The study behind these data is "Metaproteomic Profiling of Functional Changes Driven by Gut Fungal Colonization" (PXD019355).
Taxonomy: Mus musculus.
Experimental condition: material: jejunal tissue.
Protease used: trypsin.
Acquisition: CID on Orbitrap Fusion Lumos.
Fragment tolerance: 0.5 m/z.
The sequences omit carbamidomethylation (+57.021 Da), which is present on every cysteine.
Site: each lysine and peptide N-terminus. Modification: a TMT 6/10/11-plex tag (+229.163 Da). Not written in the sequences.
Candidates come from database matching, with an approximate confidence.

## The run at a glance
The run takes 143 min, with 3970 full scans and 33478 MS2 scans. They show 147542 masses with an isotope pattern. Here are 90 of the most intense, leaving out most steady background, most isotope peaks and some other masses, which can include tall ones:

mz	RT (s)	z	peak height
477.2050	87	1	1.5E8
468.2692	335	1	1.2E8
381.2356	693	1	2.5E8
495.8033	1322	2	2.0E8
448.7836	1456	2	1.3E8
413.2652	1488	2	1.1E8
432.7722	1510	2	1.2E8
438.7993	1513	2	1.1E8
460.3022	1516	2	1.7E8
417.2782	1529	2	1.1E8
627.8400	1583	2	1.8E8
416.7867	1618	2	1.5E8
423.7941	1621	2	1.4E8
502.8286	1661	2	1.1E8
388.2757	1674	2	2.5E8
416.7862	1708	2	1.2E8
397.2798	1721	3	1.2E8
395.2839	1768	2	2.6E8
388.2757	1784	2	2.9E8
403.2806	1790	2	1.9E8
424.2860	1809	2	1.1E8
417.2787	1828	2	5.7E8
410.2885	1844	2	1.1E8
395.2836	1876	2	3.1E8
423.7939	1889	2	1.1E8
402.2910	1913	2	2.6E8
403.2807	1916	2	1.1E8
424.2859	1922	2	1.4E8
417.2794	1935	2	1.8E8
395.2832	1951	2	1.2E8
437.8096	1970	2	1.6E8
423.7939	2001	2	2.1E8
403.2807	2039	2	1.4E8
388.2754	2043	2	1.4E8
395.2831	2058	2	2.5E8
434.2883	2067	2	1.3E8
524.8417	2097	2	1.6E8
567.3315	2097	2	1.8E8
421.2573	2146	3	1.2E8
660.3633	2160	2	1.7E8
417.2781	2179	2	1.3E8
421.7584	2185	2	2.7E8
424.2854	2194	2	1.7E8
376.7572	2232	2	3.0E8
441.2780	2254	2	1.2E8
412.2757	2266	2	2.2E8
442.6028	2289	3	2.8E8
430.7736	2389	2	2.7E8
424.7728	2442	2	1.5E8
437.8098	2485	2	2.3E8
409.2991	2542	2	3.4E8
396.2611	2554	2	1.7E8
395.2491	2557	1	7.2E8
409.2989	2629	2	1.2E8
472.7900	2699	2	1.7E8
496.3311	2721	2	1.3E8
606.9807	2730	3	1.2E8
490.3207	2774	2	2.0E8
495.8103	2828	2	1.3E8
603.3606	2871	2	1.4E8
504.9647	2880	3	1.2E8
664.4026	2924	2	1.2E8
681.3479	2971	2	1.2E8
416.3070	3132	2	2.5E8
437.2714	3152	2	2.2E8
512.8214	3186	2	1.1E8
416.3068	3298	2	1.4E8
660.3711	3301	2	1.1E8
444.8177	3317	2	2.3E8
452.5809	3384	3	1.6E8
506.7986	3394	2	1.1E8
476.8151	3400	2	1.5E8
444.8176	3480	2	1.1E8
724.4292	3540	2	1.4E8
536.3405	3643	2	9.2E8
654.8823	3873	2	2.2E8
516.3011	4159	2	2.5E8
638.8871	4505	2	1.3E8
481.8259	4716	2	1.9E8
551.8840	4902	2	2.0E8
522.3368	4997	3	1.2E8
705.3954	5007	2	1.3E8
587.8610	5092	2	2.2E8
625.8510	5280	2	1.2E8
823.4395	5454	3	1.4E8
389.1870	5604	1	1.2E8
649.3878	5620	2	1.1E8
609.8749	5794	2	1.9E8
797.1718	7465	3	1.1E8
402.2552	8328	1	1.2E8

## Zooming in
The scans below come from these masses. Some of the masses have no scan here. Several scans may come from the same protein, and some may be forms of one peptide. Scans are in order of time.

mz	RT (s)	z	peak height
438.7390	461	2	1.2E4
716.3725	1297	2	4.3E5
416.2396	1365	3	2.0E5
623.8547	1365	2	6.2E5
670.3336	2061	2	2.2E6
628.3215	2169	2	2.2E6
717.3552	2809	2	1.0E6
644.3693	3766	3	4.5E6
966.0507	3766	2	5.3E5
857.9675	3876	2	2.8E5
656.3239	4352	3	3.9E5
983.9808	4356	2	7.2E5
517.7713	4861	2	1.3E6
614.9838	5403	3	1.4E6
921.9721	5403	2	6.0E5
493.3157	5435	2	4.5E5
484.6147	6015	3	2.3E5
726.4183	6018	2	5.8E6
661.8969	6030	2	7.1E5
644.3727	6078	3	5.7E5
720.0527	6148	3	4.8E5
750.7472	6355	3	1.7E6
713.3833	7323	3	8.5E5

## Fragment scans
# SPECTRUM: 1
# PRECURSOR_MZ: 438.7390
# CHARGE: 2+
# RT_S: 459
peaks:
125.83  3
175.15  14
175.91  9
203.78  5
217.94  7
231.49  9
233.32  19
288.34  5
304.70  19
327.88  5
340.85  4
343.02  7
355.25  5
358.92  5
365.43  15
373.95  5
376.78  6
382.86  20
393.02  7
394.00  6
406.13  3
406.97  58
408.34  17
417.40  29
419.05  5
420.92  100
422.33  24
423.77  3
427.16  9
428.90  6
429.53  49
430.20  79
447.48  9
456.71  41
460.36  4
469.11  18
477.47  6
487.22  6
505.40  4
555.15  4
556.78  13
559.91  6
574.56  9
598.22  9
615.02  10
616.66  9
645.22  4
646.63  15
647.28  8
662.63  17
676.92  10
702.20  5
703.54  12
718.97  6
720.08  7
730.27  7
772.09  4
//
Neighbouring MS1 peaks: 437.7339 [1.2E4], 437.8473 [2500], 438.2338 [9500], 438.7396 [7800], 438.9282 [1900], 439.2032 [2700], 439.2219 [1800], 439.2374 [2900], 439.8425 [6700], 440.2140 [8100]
ID: no confident match

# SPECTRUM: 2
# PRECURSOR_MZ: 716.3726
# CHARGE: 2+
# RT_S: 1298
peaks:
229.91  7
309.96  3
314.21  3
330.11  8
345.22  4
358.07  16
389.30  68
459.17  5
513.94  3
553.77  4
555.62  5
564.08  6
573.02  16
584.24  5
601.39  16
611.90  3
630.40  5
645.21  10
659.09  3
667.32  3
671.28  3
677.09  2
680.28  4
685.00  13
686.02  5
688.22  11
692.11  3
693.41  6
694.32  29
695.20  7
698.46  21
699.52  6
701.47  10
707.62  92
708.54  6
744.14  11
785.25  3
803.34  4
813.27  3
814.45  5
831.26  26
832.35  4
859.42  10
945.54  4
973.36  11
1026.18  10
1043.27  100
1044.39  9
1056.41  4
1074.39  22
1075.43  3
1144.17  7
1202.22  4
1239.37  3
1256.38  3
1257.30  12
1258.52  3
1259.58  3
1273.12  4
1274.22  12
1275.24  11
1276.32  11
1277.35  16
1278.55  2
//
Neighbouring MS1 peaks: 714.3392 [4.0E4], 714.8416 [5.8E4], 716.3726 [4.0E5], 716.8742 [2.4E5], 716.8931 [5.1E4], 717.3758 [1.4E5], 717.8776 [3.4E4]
ID: QTNGNSPDTLR - confident, 99%
From: Chymotrypsin-like elastase family member 2A (Cela2a, P05208)
Marked peaks: {"330.11": "a(1)", "358.07": "b(1)", "389.30": "y(3)", "459.17": "b(2)", "573.02": "b(3)", "584.24": "y(5)-17", "601.39": "y(5)", "630.40": "b(4)", "671.28": "y(6)-17", "688.22": "y(6)", "707.62": "precursor-18^2", "744.14": "b(5)", "785.25": "y(7)-17", "803.34": "a(6)", "813.27": "b(6)-18", "831.26": "b(6)", "832.35": "b(6) M+1", "859.42": "y(8)", "973.36": "y(9)", "1043.27": "b(8)", "1044.39": "b(8) M+1", "1056.41": "y(10)-18", "1074.39": "y(10)", "1075.43": "y(10) M+1", "1239.37": "b(10)-18", "1257.30": "b(10)"}

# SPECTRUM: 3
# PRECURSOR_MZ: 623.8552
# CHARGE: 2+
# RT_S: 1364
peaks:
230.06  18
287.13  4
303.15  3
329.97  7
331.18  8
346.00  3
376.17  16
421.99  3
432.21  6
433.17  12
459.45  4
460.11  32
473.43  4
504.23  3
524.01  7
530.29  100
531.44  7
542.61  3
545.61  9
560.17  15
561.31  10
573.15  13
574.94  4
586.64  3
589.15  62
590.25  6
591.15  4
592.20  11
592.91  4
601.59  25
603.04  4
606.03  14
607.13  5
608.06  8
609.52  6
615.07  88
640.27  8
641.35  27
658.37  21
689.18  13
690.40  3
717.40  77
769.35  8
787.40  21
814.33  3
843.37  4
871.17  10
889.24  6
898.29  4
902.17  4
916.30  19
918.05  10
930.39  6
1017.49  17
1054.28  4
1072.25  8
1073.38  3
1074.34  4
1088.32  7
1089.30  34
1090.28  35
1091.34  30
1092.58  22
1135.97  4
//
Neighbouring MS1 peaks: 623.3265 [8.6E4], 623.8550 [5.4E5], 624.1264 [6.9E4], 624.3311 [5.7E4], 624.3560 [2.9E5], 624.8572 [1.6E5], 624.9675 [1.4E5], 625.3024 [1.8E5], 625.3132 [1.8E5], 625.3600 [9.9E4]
ID: TEEQPGK - confident, 99%
From: Alpha-defensin 23 (Defa23, Q5G866)
Marked peaks: {"303.15": "a(1)", "331.18": "b(1)", "376.17": "y(1)", "432.21": "a(2)", "433.17": "y(2)", "460.11": "b(2)", "530.29": "y(3)", "531.44": "y(3) M+1", "589.15": "b(3)", "590.25": "b(3) M+1", "615.07": "precursor-18^2", "640.27": "y(4)-18", "641.35": "y(4)-17", "658.37": "y(4)", "689.18": "a(4)", "717.40": "b(4)", "769.35": "y(5)-18", "787.40": "y(5)", "814.33": "b(5)", "843.37": "a(6)", "871.17": "b(6)", "898.29": "y(6)-18", "916.30": "y(6)"}

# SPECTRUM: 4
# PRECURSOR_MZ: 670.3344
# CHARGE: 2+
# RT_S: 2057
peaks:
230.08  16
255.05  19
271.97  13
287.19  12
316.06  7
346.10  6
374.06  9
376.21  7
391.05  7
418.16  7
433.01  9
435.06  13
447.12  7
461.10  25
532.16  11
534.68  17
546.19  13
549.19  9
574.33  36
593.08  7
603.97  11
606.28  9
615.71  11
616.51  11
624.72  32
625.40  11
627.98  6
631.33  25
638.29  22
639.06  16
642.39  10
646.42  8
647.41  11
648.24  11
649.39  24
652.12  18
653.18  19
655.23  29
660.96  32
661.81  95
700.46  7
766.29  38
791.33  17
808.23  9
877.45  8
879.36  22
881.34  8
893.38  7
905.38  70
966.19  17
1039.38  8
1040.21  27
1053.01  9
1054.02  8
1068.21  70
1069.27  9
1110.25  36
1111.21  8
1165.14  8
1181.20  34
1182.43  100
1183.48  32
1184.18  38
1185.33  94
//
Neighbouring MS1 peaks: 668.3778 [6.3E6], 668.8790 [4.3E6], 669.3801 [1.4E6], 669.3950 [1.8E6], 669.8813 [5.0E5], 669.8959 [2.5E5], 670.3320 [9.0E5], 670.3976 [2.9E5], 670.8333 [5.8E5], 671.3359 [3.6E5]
ID: GSSLGCNYPR - confident, 99%
From: Chymotrypsin-like elastase family member 2A (Cela2a, P05208)
Marked peaks: {"255.05": "y(2)-17", "287.19": "b(1)", "346.10": "a(2)", "374.06": "b(2)", "418.16": "y(3)-17", "435.06": "y(3)", "461.10": "b(3)", "532.16": "y(4)-17", "549.19": "y(4)", "574.33": "b(4)", "631.33": "b(5)", "660.96": "precursor-18^2", "766.29": "y(6)", "791.33": "b(6)", "877.45": "a(7)", "879.36": "y(7)", "905.38": "b(7)"}

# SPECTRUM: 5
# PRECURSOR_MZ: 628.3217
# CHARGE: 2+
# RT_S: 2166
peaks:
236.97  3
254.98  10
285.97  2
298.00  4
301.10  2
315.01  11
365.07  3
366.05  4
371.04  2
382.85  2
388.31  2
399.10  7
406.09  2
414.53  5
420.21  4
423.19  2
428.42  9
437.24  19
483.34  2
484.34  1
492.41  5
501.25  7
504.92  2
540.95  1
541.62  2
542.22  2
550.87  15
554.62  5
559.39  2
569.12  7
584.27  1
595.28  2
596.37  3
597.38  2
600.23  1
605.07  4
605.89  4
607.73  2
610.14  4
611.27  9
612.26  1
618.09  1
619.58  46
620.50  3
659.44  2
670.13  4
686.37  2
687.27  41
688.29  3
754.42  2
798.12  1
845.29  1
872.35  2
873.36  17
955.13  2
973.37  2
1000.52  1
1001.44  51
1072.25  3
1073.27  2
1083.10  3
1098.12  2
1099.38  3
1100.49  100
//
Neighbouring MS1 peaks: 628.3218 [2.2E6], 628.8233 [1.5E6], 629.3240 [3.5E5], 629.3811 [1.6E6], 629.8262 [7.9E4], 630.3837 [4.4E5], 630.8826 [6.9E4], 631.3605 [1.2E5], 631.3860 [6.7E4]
ID: ASNGQWQVH - confident, 99%
From: Chymotrypsin-like elastase family member 2A (Cela2a, P05208)
Marked peaks: {"236.97": "y(2)-18", "254.98": "y(2)", "365.07": "y(3)-18", "366.05": "y(3)-17", "569.12": "y(4)", "619.58": "precursor-18^2", "687.27": "b(5)", "688.29": "b(5) M+1", "873.36": "b(6)", "1001.44": "b(7)", "1100.49": "b(8)"}

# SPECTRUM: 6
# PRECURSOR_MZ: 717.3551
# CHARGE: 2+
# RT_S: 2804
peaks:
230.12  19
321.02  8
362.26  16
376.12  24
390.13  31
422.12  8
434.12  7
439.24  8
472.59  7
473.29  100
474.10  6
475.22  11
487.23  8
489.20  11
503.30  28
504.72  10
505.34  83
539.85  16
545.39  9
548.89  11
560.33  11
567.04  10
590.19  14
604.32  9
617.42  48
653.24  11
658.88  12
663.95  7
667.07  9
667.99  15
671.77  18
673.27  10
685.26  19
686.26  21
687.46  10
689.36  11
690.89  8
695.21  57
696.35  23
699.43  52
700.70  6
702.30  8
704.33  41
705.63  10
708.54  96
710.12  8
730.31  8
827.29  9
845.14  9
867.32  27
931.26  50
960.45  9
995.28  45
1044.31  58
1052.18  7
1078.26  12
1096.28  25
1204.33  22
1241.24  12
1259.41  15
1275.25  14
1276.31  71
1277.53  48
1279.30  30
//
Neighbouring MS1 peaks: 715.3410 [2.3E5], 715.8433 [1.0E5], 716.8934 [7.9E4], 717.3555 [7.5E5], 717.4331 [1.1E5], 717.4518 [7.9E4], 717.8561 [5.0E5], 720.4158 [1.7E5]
ID: CLSNYQTYR - confident, 99%
From: Chymotrypsin-like elastase family member 2A (Cela2a, P05208)
Marked peaks: {"321.02": "y(2)-17", "362.26": "a(1)", "390.13": "b(1)", "422.12": "y(3)-17", "439.24": "y(3)", "475.22": "a(2)", "503.30": "b(2)", "567.04": "y(4)", "590.19": "b(3)", "686.26": "b(4)-18", "687.46": "b(4)-18 M+1", "704.33": "b(4)", "708.54": "precursor-18^2", "730.31": "y(5)", "827.29": "y(6)-17", "867.32": "b(5)", "931.26": "y(7)", "995.28": "b(6)", "1044.31": "y(8)", "1078.26": "b(7)-18", "1096.28": "b(7)", "1259.41": "b(8)"}

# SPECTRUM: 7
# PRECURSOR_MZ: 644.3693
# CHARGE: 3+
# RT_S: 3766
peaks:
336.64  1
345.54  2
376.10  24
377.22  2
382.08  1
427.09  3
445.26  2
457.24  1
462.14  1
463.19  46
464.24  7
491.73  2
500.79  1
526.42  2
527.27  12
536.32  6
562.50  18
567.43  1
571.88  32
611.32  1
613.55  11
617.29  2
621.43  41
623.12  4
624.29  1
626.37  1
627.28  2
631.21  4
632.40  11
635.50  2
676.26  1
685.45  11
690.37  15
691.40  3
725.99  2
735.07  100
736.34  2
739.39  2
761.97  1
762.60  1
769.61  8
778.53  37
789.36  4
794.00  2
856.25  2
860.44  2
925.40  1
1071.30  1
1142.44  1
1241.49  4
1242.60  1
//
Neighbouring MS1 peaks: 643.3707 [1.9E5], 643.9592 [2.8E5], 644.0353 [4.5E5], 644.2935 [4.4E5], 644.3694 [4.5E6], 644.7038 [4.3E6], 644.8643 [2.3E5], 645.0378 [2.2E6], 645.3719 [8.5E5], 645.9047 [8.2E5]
ID: SLSNPGAGSAAVQVSK - confident, 99%
From: Chymotrypsin-like elastase family member 2A (Cela2a, P05208)
Marked peaks: {"376.10": "y(1)", "377.22": "y(1) M+1", "463.19": "y(2)", "464.24": "y(2) M+1", "491.73": "b(9)-18^2", "527.27": "b(10)-18^2", "536.32": "b(10)^2", "562.50": "b(11)-18^2 or y(3)", "571.88": "b(11)^2", "621.43": "b(12)^2", "631.21": "b(4)", "685.45": "b(13)^2", "690.37": "y(4)", "691.40": "y(4) M+1", "725.99": "b(14)-18^2", "735.07": "b(14)^2", "769.61": "b(15)-18^2", "778.53": "b(15)^2", "789.36": "y(5)", "856.25": "b(7)", "860.44": "y(6)", "1142.44": "b(11)", "1241.49": "b(12)", "1242.60": "b(12) M+1"}

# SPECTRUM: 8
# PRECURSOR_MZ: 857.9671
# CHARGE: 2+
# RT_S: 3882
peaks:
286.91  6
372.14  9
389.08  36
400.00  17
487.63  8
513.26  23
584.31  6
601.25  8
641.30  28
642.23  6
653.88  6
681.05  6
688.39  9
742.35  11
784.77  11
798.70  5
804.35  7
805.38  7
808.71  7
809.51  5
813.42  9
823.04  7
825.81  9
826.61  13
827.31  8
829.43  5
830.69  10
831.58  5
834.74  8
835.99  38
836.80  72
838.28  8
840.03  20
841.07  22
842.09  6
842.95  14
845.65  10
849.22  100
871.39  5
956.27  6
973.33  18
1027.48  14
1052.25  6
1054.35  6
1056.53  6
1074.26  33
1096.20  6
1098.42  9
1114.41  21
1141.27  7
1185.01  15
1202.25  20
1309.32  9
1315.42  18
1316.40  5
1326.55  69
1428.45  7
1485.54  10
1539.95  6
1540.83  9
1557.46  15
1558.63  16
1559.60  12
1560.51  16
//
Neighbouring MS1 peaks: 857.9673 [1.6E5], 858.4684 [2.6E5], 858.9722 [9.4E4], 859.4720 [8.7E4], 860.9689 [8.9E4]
Compared with scan 2, this peptide measures about 283.19 Da heavier. The peaks in common include that scan's y(3), y(5), y(6), y(9) and y(10). Shifted by that mass: that scan's b(1) to 641.30 (b(4) here), b(2) to 742.35 (b(5) here), b(5) to 1027.48 (b(8) here), b(6) to 1114.41 (b(9) here), b(8) to 1326.55 (b(11) here).
ID: GLLQTNGNSPDTLR - confident, 99%
From: Chymotrypsin-like elastase family member 2A (Cela2a, P05208)
Marked peaks: {"286.91": "b(1)", "372.14": "a(2)", "389.08": "y(3)", "400.00": "b(2)", "487.63": "y(9)^2", "513.26": "b(3)", "601.25": "y(5)", "641.30": "b(4)", "642.23": "b(4) M+1", "688.39": "y(6)", "742.35": "b(5)", "838.28": "b(6)-18", "849.22": "precursor-18^2", "956.27": "y(9)-17", "973.33": "y(9)", "1027.48": "b(8)", "1074.26": "y(10)", "1114.41": "b(9)", "1315.42": "y(12)", "1316.40": "y(12) M+1", "1326.55": "b(11)"}

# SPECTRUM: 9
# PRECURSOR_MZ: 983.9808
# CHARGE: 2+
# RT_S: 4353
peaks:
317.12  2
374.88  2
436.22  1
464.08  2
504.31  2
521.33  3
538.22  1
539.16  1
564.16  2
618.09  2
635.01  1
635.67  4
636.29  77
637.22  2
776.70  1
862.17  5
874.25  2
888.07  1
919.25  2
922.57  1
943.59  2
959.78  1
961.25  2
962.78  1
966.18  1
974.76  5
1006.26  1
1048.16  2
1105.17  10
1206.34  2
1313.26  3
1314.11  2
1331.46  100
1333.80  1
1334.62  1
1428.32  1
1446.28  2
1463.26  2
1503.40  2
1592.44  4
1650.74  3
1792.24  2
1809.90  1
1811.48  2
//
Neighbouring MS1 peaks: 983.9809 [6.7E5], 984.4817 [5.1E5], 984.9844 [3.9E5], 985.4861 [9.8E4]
ID: SFGDPEGSSLQEESLR - confident, 99%
From: Alpha-defensin 23 (Defa23, Q5G866) (or a close relative)
Marked peaks: {"374.88": "y(3)", "464.08": "b(2)", "521.33": "b(3)", "636.29": "b(4)", "637.22": "b(4) M+1", "862.17": "b(6)", "874.25": "y(7)", "974.76": "precursor-18^2", "1006.26": "b(8)", "1105.17": "y(10)", "1206.34": "b(10)", "1313.26": "y(12)-18", "1314.11": "y(12)-18 M+1", "1331.46": "y(12)", "1463.26": "b(12)", "1592.44": "b(13)", "1650.74": "y(15)"}

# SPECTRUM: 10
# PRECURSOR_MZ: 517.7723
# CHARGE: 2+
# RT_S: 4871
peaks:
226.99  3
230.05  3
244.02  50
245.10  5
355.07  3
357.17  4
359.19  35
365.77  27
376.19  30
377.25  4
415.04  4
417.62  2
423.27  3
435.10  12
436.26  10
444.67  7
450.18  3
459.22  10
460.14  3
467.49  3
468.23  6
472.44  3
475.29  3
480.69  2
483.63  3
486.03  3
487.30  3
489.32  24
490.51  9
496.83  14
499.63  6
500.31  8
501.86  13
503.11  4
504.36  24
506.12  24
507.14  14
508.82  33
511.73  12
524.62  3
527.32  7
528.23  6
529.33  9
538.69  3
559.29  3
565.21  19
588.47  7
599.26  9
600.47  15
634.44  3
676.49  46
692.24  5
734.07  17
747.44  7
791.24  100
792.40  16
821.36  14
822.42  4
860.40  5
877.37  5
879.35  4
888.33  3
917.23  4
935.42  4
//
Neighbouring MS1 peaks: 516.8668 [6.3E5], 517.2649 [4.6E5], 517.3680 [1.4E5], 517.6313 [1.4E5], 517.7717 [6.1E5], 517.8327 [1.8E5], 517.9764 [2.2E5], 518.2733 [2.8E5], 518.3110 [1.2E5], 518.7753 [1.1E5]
ID: EFGIDPQ - probable, 95%
From: Glucose-6-phosphate isomerase (Gpi, P06745)
Marked peaks: {"244.02": "y(2)", "359.19": "y(3) or b(1)", "506.12": "b(2)", "508.82": "precursor-18^2", "529.33": "y(5)", "676.49": "y(6) or b(4)", "791.24": "b(5)", "792.40": "b(5) M+1", "888.33": "b(6)"}

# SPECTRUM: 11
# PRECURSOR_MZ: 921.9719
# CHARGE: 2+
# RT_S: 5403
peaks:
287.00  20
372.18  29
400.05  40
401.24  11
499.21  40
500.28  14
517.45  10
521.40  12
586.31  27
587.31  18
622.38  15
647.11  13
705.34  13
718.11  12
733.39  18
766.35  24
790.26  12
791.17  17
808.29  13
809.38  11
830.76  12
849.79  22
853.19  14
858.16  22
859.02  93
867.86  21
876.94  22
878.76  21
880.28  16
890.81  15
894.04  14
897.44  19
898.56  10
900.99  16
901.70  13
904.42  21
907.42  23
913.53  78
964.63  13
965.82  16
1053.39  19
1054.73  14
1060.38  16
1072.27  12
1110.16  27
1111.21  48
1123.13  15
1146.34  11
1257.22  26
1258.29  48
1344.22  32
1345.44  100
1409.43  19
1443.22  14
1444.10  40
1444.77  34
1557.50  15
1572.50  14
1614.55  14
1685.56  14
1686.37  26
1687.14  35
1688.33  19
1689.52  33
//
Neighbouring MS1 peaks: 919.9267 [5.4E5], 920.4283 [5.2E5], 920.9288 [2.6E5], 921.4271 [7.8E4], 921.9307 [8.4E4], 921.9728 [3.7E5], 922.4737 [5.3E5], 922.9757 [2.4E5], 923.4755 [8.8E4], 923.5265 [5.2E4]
ID: GIVSFGSSLGCNYPR - confident, 99%
From: Chymotrypsin-like elastase family member 2A (Cela2a, P05208)
Marked peaks: {"287.00": "b(1)", "372.18": "a(2)", "400.05": "b(2)", "401.24": "b(2) M+1", "499.21": "b(3)", "500.28": "b(3) M+1", "586.31": "b(4)", "705.34": "a(5)", "733.39": "b(5)", "766.35": "y(6)", "790.26": "b(6)", "1053.39": "y(9)", "1110.16": "y(10)", "1257.22": "y(11)", "1344.22": "y(12)"}

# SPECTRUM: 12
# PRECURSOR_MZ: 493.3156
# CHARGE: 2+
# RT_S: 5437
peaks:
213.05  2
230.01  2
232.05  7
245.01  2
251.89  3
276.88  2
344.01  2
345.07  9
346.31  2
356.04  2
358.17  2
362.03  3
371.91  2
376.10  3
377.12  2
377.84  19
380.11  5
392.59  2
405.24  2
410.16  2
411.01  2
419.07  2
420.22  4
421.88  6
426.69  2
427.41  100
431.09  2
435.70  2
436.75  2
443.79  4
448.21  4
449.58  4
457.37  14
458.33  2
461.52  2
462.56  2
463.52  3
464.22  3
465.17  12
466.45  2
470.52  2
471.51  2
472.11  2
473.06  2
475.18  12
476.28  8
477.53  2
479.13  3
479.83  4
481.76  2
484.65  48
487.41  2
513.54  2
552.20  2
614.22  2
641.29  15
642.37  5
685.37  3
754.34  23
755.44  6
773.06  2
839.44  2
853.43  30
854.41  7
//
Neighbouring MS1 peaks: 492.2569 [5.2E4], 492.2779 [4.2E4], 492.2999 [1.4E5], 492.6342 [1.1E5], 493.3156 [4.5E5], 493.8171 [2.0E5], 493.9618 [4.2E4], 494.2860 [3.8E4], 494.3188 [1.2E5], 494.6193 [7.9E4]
ID: no peptide assigned

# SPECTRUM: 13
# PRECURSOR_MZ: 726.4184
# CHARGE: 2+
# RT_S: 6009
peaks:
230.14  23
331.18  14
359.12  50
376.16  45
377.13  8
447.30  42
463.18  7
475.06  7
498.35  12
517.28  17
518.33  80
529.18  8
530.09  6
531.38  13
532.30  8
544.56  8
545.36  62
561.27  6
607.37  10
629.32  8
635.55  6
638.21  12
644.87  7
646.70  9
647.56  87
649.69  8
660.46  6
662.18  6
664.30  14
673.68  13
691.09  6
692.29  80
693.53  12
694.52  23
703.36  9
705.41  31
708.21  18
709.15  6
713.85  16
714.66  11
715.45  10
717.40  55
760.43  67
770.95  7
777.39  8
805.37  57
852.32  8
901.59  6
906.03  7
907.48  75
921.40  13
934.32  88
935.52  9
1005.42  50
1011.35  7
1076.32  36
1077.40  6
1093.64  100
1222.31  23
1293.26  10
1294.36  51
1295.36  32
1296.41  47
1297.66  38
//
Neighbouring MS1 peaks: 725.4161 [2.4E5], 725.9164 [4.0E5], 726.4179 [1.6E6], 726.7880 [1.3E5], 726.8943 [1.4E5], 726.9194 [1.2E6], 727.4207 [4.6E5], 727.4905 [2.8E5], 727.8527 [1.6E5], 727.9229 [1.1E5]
ID: EWFLEAAK - confident, 99%
From: Glucose-6-phosphate isomerase (Gpi, P06745)
Marked peaks: {"331.18": "a(1)", "359.12": "b(1)", "376.16": "y(1)", "377.13": "y(1) M+1", "447.30": "y(2)", "517.28": "a(2)", "518.33": "y(3)", "545.36": "b(2)", "629.32": "y(4)-18", "664.30": "a(3)", "692.29": "b(3)", "717.40": "precursor-18^2", "760.43": "y(5)", "777.39": "a(4)", "805.37": "b(4)", "907.48": "y(6)", "934.32": "b(5)", "935.52": "b(5) M+1", "1005.42": "b(6)", "1093.64": "y(7)"}

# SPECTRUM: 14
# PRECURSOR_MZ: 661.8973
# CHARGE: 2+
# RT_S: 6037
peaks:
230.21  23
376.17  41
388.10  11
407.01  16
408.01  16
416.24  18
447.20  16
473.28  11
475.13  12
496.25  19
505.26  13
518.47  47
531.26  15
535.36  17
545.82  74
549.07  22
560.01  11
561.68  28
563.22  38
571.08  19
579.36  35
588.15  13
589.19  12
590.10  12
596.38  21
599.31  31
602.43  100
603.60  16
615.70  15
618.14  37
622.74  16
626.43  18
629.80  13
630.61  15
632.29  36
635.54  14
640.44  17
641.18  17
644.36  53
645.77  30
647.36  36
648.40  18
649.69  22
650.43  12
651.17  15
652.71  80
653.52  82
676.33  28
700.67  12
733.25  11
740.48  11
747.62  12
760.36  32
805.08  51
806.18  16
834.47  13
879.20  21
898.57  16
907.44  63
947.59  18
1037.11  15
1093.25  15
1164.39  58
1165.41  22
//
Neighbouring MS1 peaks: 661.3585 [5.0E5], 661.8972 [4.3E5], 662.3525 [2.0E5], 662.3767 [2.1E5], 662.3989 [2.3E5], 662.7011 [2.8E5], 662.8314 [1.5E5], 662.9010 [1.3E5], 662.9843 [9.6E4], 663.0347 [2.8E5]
Compared with scan 13, this peptide measures about 129.04 Da lighter. Recurring here: that scan's y(1), y(2), y(5) and y(6). Shifted by that mass: scan 13's b(2) to 416.24 (b(1) here), b(3) to 563.22 (b(2) here), b(4) to 676.33 (b(3) here).
ID: WFLEAAK - confident, 99%
From: Glucose-6-phosphate isomerase (Gpi, P06745)
Marked peaks: {"376.17": "y(1)", "388.10": "a(1)", "416.24": "b(1)", "447.20": "y(2)", "563.22": "b(2)", "647.36": "y(4)", "652.71": "precursor-18^2", "676.33": "b(3)", "760.36": "y(5)", "907.44": "y(6)"}

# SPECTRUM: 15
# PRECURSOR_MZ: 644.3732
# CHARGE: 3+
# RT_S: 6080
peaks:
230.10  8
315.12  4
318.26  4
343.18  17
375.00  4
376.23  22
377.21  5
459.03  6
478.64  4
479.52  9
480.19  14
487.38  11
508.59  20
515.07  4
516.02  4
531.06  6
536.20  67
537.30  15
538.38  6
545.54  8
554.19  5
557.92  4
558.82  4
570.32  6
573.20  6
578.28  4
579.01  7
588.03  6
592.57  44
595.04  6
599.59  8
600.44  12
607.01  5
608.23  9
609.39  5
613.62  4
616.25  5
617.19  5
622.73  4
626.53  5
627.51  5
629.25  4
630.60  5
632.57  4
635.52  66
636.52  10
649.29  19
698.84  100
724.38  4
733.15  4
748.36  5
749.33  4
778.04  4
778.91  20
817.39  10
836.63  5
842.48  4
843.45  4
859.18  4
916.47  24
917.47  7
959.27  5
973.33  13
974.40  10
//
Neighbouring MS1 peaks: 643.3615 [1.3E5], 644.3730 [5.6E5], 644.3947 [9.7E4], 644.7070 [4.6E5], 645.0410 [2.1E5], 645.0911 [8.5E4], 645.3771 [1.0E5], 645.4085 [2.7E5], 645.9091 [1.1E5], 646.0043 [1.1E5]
ID: DTNSGLVGPLLVCK - confident, 99%
From: Hephaestin (Heph, Q9Z0Z4)
Marked peaks: {"376.23": "y(1)", "377.21": "y(1) M+1", "487.38": "b(8)^2", "508.59": "y(7)^2", "536.20": "y(2)", "537.30": "y(2) M+1", "557.92": "y(8)^2", "592.57": "b(10)^2", "629.25": "b(4)-18", "635.52": "y(3)", "636.52": "y(3) M+1", "649.29": "b(11)^2", "698.84": "b(12)^2", "748.36": "y(4)", "778.91": "b(13)^2", "817.39": "b(6)", "916.47": "b(7)", "917.47": "b(7) M+1", "973.33": "b(8)", "974.40": "b(8) M+1"}

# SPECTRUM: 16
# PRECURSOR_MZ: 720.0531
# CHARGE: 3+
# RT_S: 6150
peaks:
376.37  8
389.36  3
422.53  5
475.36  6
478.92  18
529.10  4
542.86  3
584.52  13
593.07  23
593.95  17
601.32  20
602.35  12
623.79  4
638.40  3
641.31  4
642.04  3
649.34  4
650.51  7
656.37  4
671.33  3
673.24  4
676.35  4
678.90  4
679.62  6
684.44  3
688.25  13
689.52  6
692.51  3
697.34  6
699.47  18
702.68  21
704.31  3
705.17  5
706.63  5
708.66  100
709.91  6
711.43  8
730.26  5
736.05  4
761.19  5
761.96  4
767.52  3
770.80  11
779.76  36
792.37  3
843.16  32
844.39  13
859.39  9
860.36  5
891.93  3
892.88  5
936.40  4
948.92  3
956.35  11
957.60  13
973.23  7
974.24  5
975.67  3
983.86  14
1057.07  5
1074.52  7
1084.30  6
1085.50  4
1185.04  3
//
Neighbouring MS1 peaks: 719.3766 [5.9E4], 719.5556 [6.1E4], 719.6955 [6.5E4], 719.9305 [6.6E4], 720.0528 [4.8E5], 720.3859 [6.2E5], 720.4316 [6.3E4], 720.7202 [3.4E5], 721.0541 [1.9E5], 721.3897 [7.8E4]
Relative to scan 8, the neutral mass is about 443.22 Da heavier. Recurring here: scan 8's y(5), y(6), y(9) and y(10). Moved by the same mass: that scan's b(1) to 730.26 (b(5) here), b(2) to 843.16 (b(6) here).
ID: VTGWGLLQTNGNSPDTLR - confident, 99%
From: Chymotrypsin-like elastase family member 2A (Cela2a, P05208)
Marked peaks: {"478.92": "b(7)^2 or y(9)-17^2", "584.52": "b(9)-18^2", "601.32": "y(5)", "673.24": "b(4)", "688.25": "y(6)", "730.26": "b(5)", "770.80": "b(13)-18^2 or b(13)-17^2", "779.76": "b(13)^2", "843.16": "b(6)", "859.39": "y(8)", "860.36": "y(8) M+1", "956.35": "b(7) or y(9)-17", "973.23": "y(9)", "974.24": "y(9) M+1", "983.86": "b(17)-18^2 or b(17)-17^2", "1074.52": "y(10)"}

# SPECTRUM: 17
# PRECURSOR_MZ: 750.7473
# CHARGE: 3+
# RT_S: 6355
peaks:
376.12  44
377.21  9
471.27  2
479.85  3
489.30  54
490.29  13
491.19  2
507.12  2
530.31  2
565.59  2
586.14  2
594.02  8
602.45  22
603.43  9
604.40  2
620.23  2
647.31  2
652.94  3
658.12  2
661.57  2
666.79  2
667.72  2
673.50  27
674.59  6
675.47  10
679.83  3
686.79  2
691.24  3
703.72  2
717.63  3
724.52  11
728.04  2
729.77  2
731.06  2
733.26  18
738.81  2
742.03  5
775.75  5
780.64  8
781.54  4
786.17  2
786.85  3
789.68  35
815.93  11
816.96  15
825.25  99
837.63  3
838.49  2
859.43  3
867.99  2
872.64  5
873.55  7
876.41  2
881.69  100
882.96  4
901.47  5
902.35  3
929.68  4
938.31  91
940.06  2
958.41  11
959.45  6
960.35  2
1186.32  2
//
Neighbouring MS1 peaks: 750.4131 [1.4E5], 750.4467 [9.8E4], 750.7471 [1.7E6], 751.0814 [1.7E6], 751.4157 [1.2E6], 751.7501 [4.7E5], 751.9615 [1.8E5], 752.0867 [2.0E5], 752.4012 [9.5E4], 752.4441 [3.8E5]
ID: WNSQNVGNGYDIALIK - confident, 99%
From: Chymotrypsin-like elastase family member 2A (Cela2a, P05208)
Marked peaks: {"376.12": "y(1)", "377.21": "y(1) M+1", "471.27": "y(2)-18", "489.30": "y(2)", "490.29": "y(2) M+1", "530.31": "b(2)", "594.02": "b(9)^2", "602.45": "y(3)", "603.43": "y(3) M+1", "673.50": "y(4)", "674.59": "y(4) M+1", "675.47": "b(10)^2", "733.26": "b(11)^2", "780.64": "b(12)-18^2", "789.68": "b(12)^2", "815.93": "b(13)-18^2", "825.25": "b(13)^2", "859.43": "b(5)", "881.69": "b(14)^2", "901.47": "y(6)", "902.35": "y(6) M+1", "938.31": "b(15)^2", "958.41": "b(6)", "959.45": "b(6) M+1"}

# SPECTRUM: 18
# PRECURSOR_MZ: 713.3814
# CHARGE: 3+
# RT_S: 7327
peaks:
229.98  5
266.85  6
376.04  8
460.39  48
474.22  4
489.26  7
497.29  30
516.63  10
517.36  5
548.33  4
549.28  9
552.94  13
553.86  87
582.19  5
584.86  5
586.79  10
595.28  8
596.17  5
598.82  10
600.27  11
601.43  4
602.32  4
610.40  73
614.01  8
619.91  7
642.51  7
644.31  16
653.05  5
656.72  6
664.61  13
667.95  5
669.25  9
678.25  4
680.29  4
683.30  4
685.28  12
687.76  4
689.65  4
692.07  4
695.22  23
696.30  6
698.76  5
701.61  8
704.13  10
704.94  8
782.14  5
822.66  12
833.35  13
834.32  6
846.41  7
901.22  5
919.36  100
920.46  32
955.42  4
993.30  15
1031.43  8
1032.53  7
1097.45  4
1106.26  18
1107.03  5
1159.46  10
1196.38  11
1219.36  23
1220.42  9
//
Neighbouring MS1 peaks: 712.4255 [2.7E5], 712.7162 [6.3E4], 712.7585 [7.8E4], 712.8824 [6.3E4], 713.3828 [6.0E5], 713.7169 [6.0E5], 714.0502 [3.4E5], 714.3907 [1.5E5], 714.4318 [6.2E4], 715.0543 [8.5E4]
ID: MIPCDFLIPVQTQHPI - confident, 99%
From: Glucose-6-phosphate isomerase (Gpi, P06745)
Marked peaks: {"460.39": "y(8)^2", "474.22": "b(2)", "497.29": "b(6)^2", "516.63": "y(9)^2", "553.86": "b(7)^2", "595.28": "y(5)", "610.40": "b(8)^2", "695.22": "y(12)-18^2", "704.13": "y(12)^2", "822.66": "b(12)^2", "833.35": "y(14)^2", "846.41": "b(5)", "919.36": "y(8)", "920.46": "y(8) M+1", "955.42": "b(14)^2", "993.30": "b(6)", "1106.26": "b(7)", "1219.36": "b(8)", "1220.42": "b(8) M+1"}

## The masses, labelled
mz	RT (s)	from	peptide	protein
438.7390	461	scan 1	no label	-
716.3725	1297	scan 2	QTNGNSPDTLR	Cela2a
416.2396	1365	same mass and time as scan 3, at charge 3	TEEQPGK	Defa23
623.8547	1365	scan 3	TEEQPGK	Defa23
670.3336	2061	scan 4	GSSLGCNYPR	Cela2a
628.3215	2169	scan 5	ASNGQWQVH	Cela2a
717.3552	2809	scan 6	CLSNYQTYR	Cela2a
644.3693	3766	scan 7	SLSNPGAGSAAVQVSK	Cela2a
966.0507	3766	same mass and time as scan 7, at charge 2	SLSNPGAGSAAVQVSK	Cela2a
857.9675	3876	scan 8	GLLQTNGNSPDTLR	Cela2a
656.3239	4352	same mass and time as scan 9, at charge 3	SFGDPEGSSLQEESLR	Defa23 (or a close relative)
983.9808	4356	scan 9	SFGDPEGSSLQEESLR	Defa23 (or a close relative)
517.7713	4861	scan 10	EFGIDPQ	Gpi
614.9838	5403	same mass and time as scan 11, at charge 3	GIVSFGSSLGCNYPR	Cela2a
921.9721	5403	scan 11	GIVSFGSSLGCNYPR	Cela2a
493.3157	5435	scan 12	no label	-
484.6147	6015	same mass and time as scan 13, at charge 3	EWFLEAAK	Gpi
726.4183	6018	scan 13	EWFLEAAK	Gpi
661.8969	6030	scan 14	WFLEAAK	Gpi
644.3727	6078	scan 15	DTNSGLVGPLLVCK	Heph
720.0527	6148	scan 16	VTGWGLLQTNGNSPDTLR	Cela2a
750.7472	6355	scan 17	WNSQNVGNGYDIALIK	Cela2a
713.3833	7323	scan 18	MIPCDFLIPVQTQHPI	Gpi

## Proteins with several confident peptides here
- Scans 2, 4, 5, 6, 7, 8, 11, 16 and 17: 9 peptides of Chymotrypsin-like elastase family member 2A (Cela2a, P05208). These scans cover residues 76-84, 91-106, 113-128, 159-176 and 226-249 of its 271 residues.
- Scans 3 and 9: 2 peptides of Alpha-defensin 23 (Defa23, Q5G866). These scans cover residues 31-37 and 45-60 of its 93 residues. 1 of the peptides could also come from a close relative.
- Scans 10, 13, 14 and 18: 4 peptides of Glucose-6-phosphate isomerase (Gpi, P06745). These scans cover residues 227-234, 255-261 and 401-416 of its 558 residues.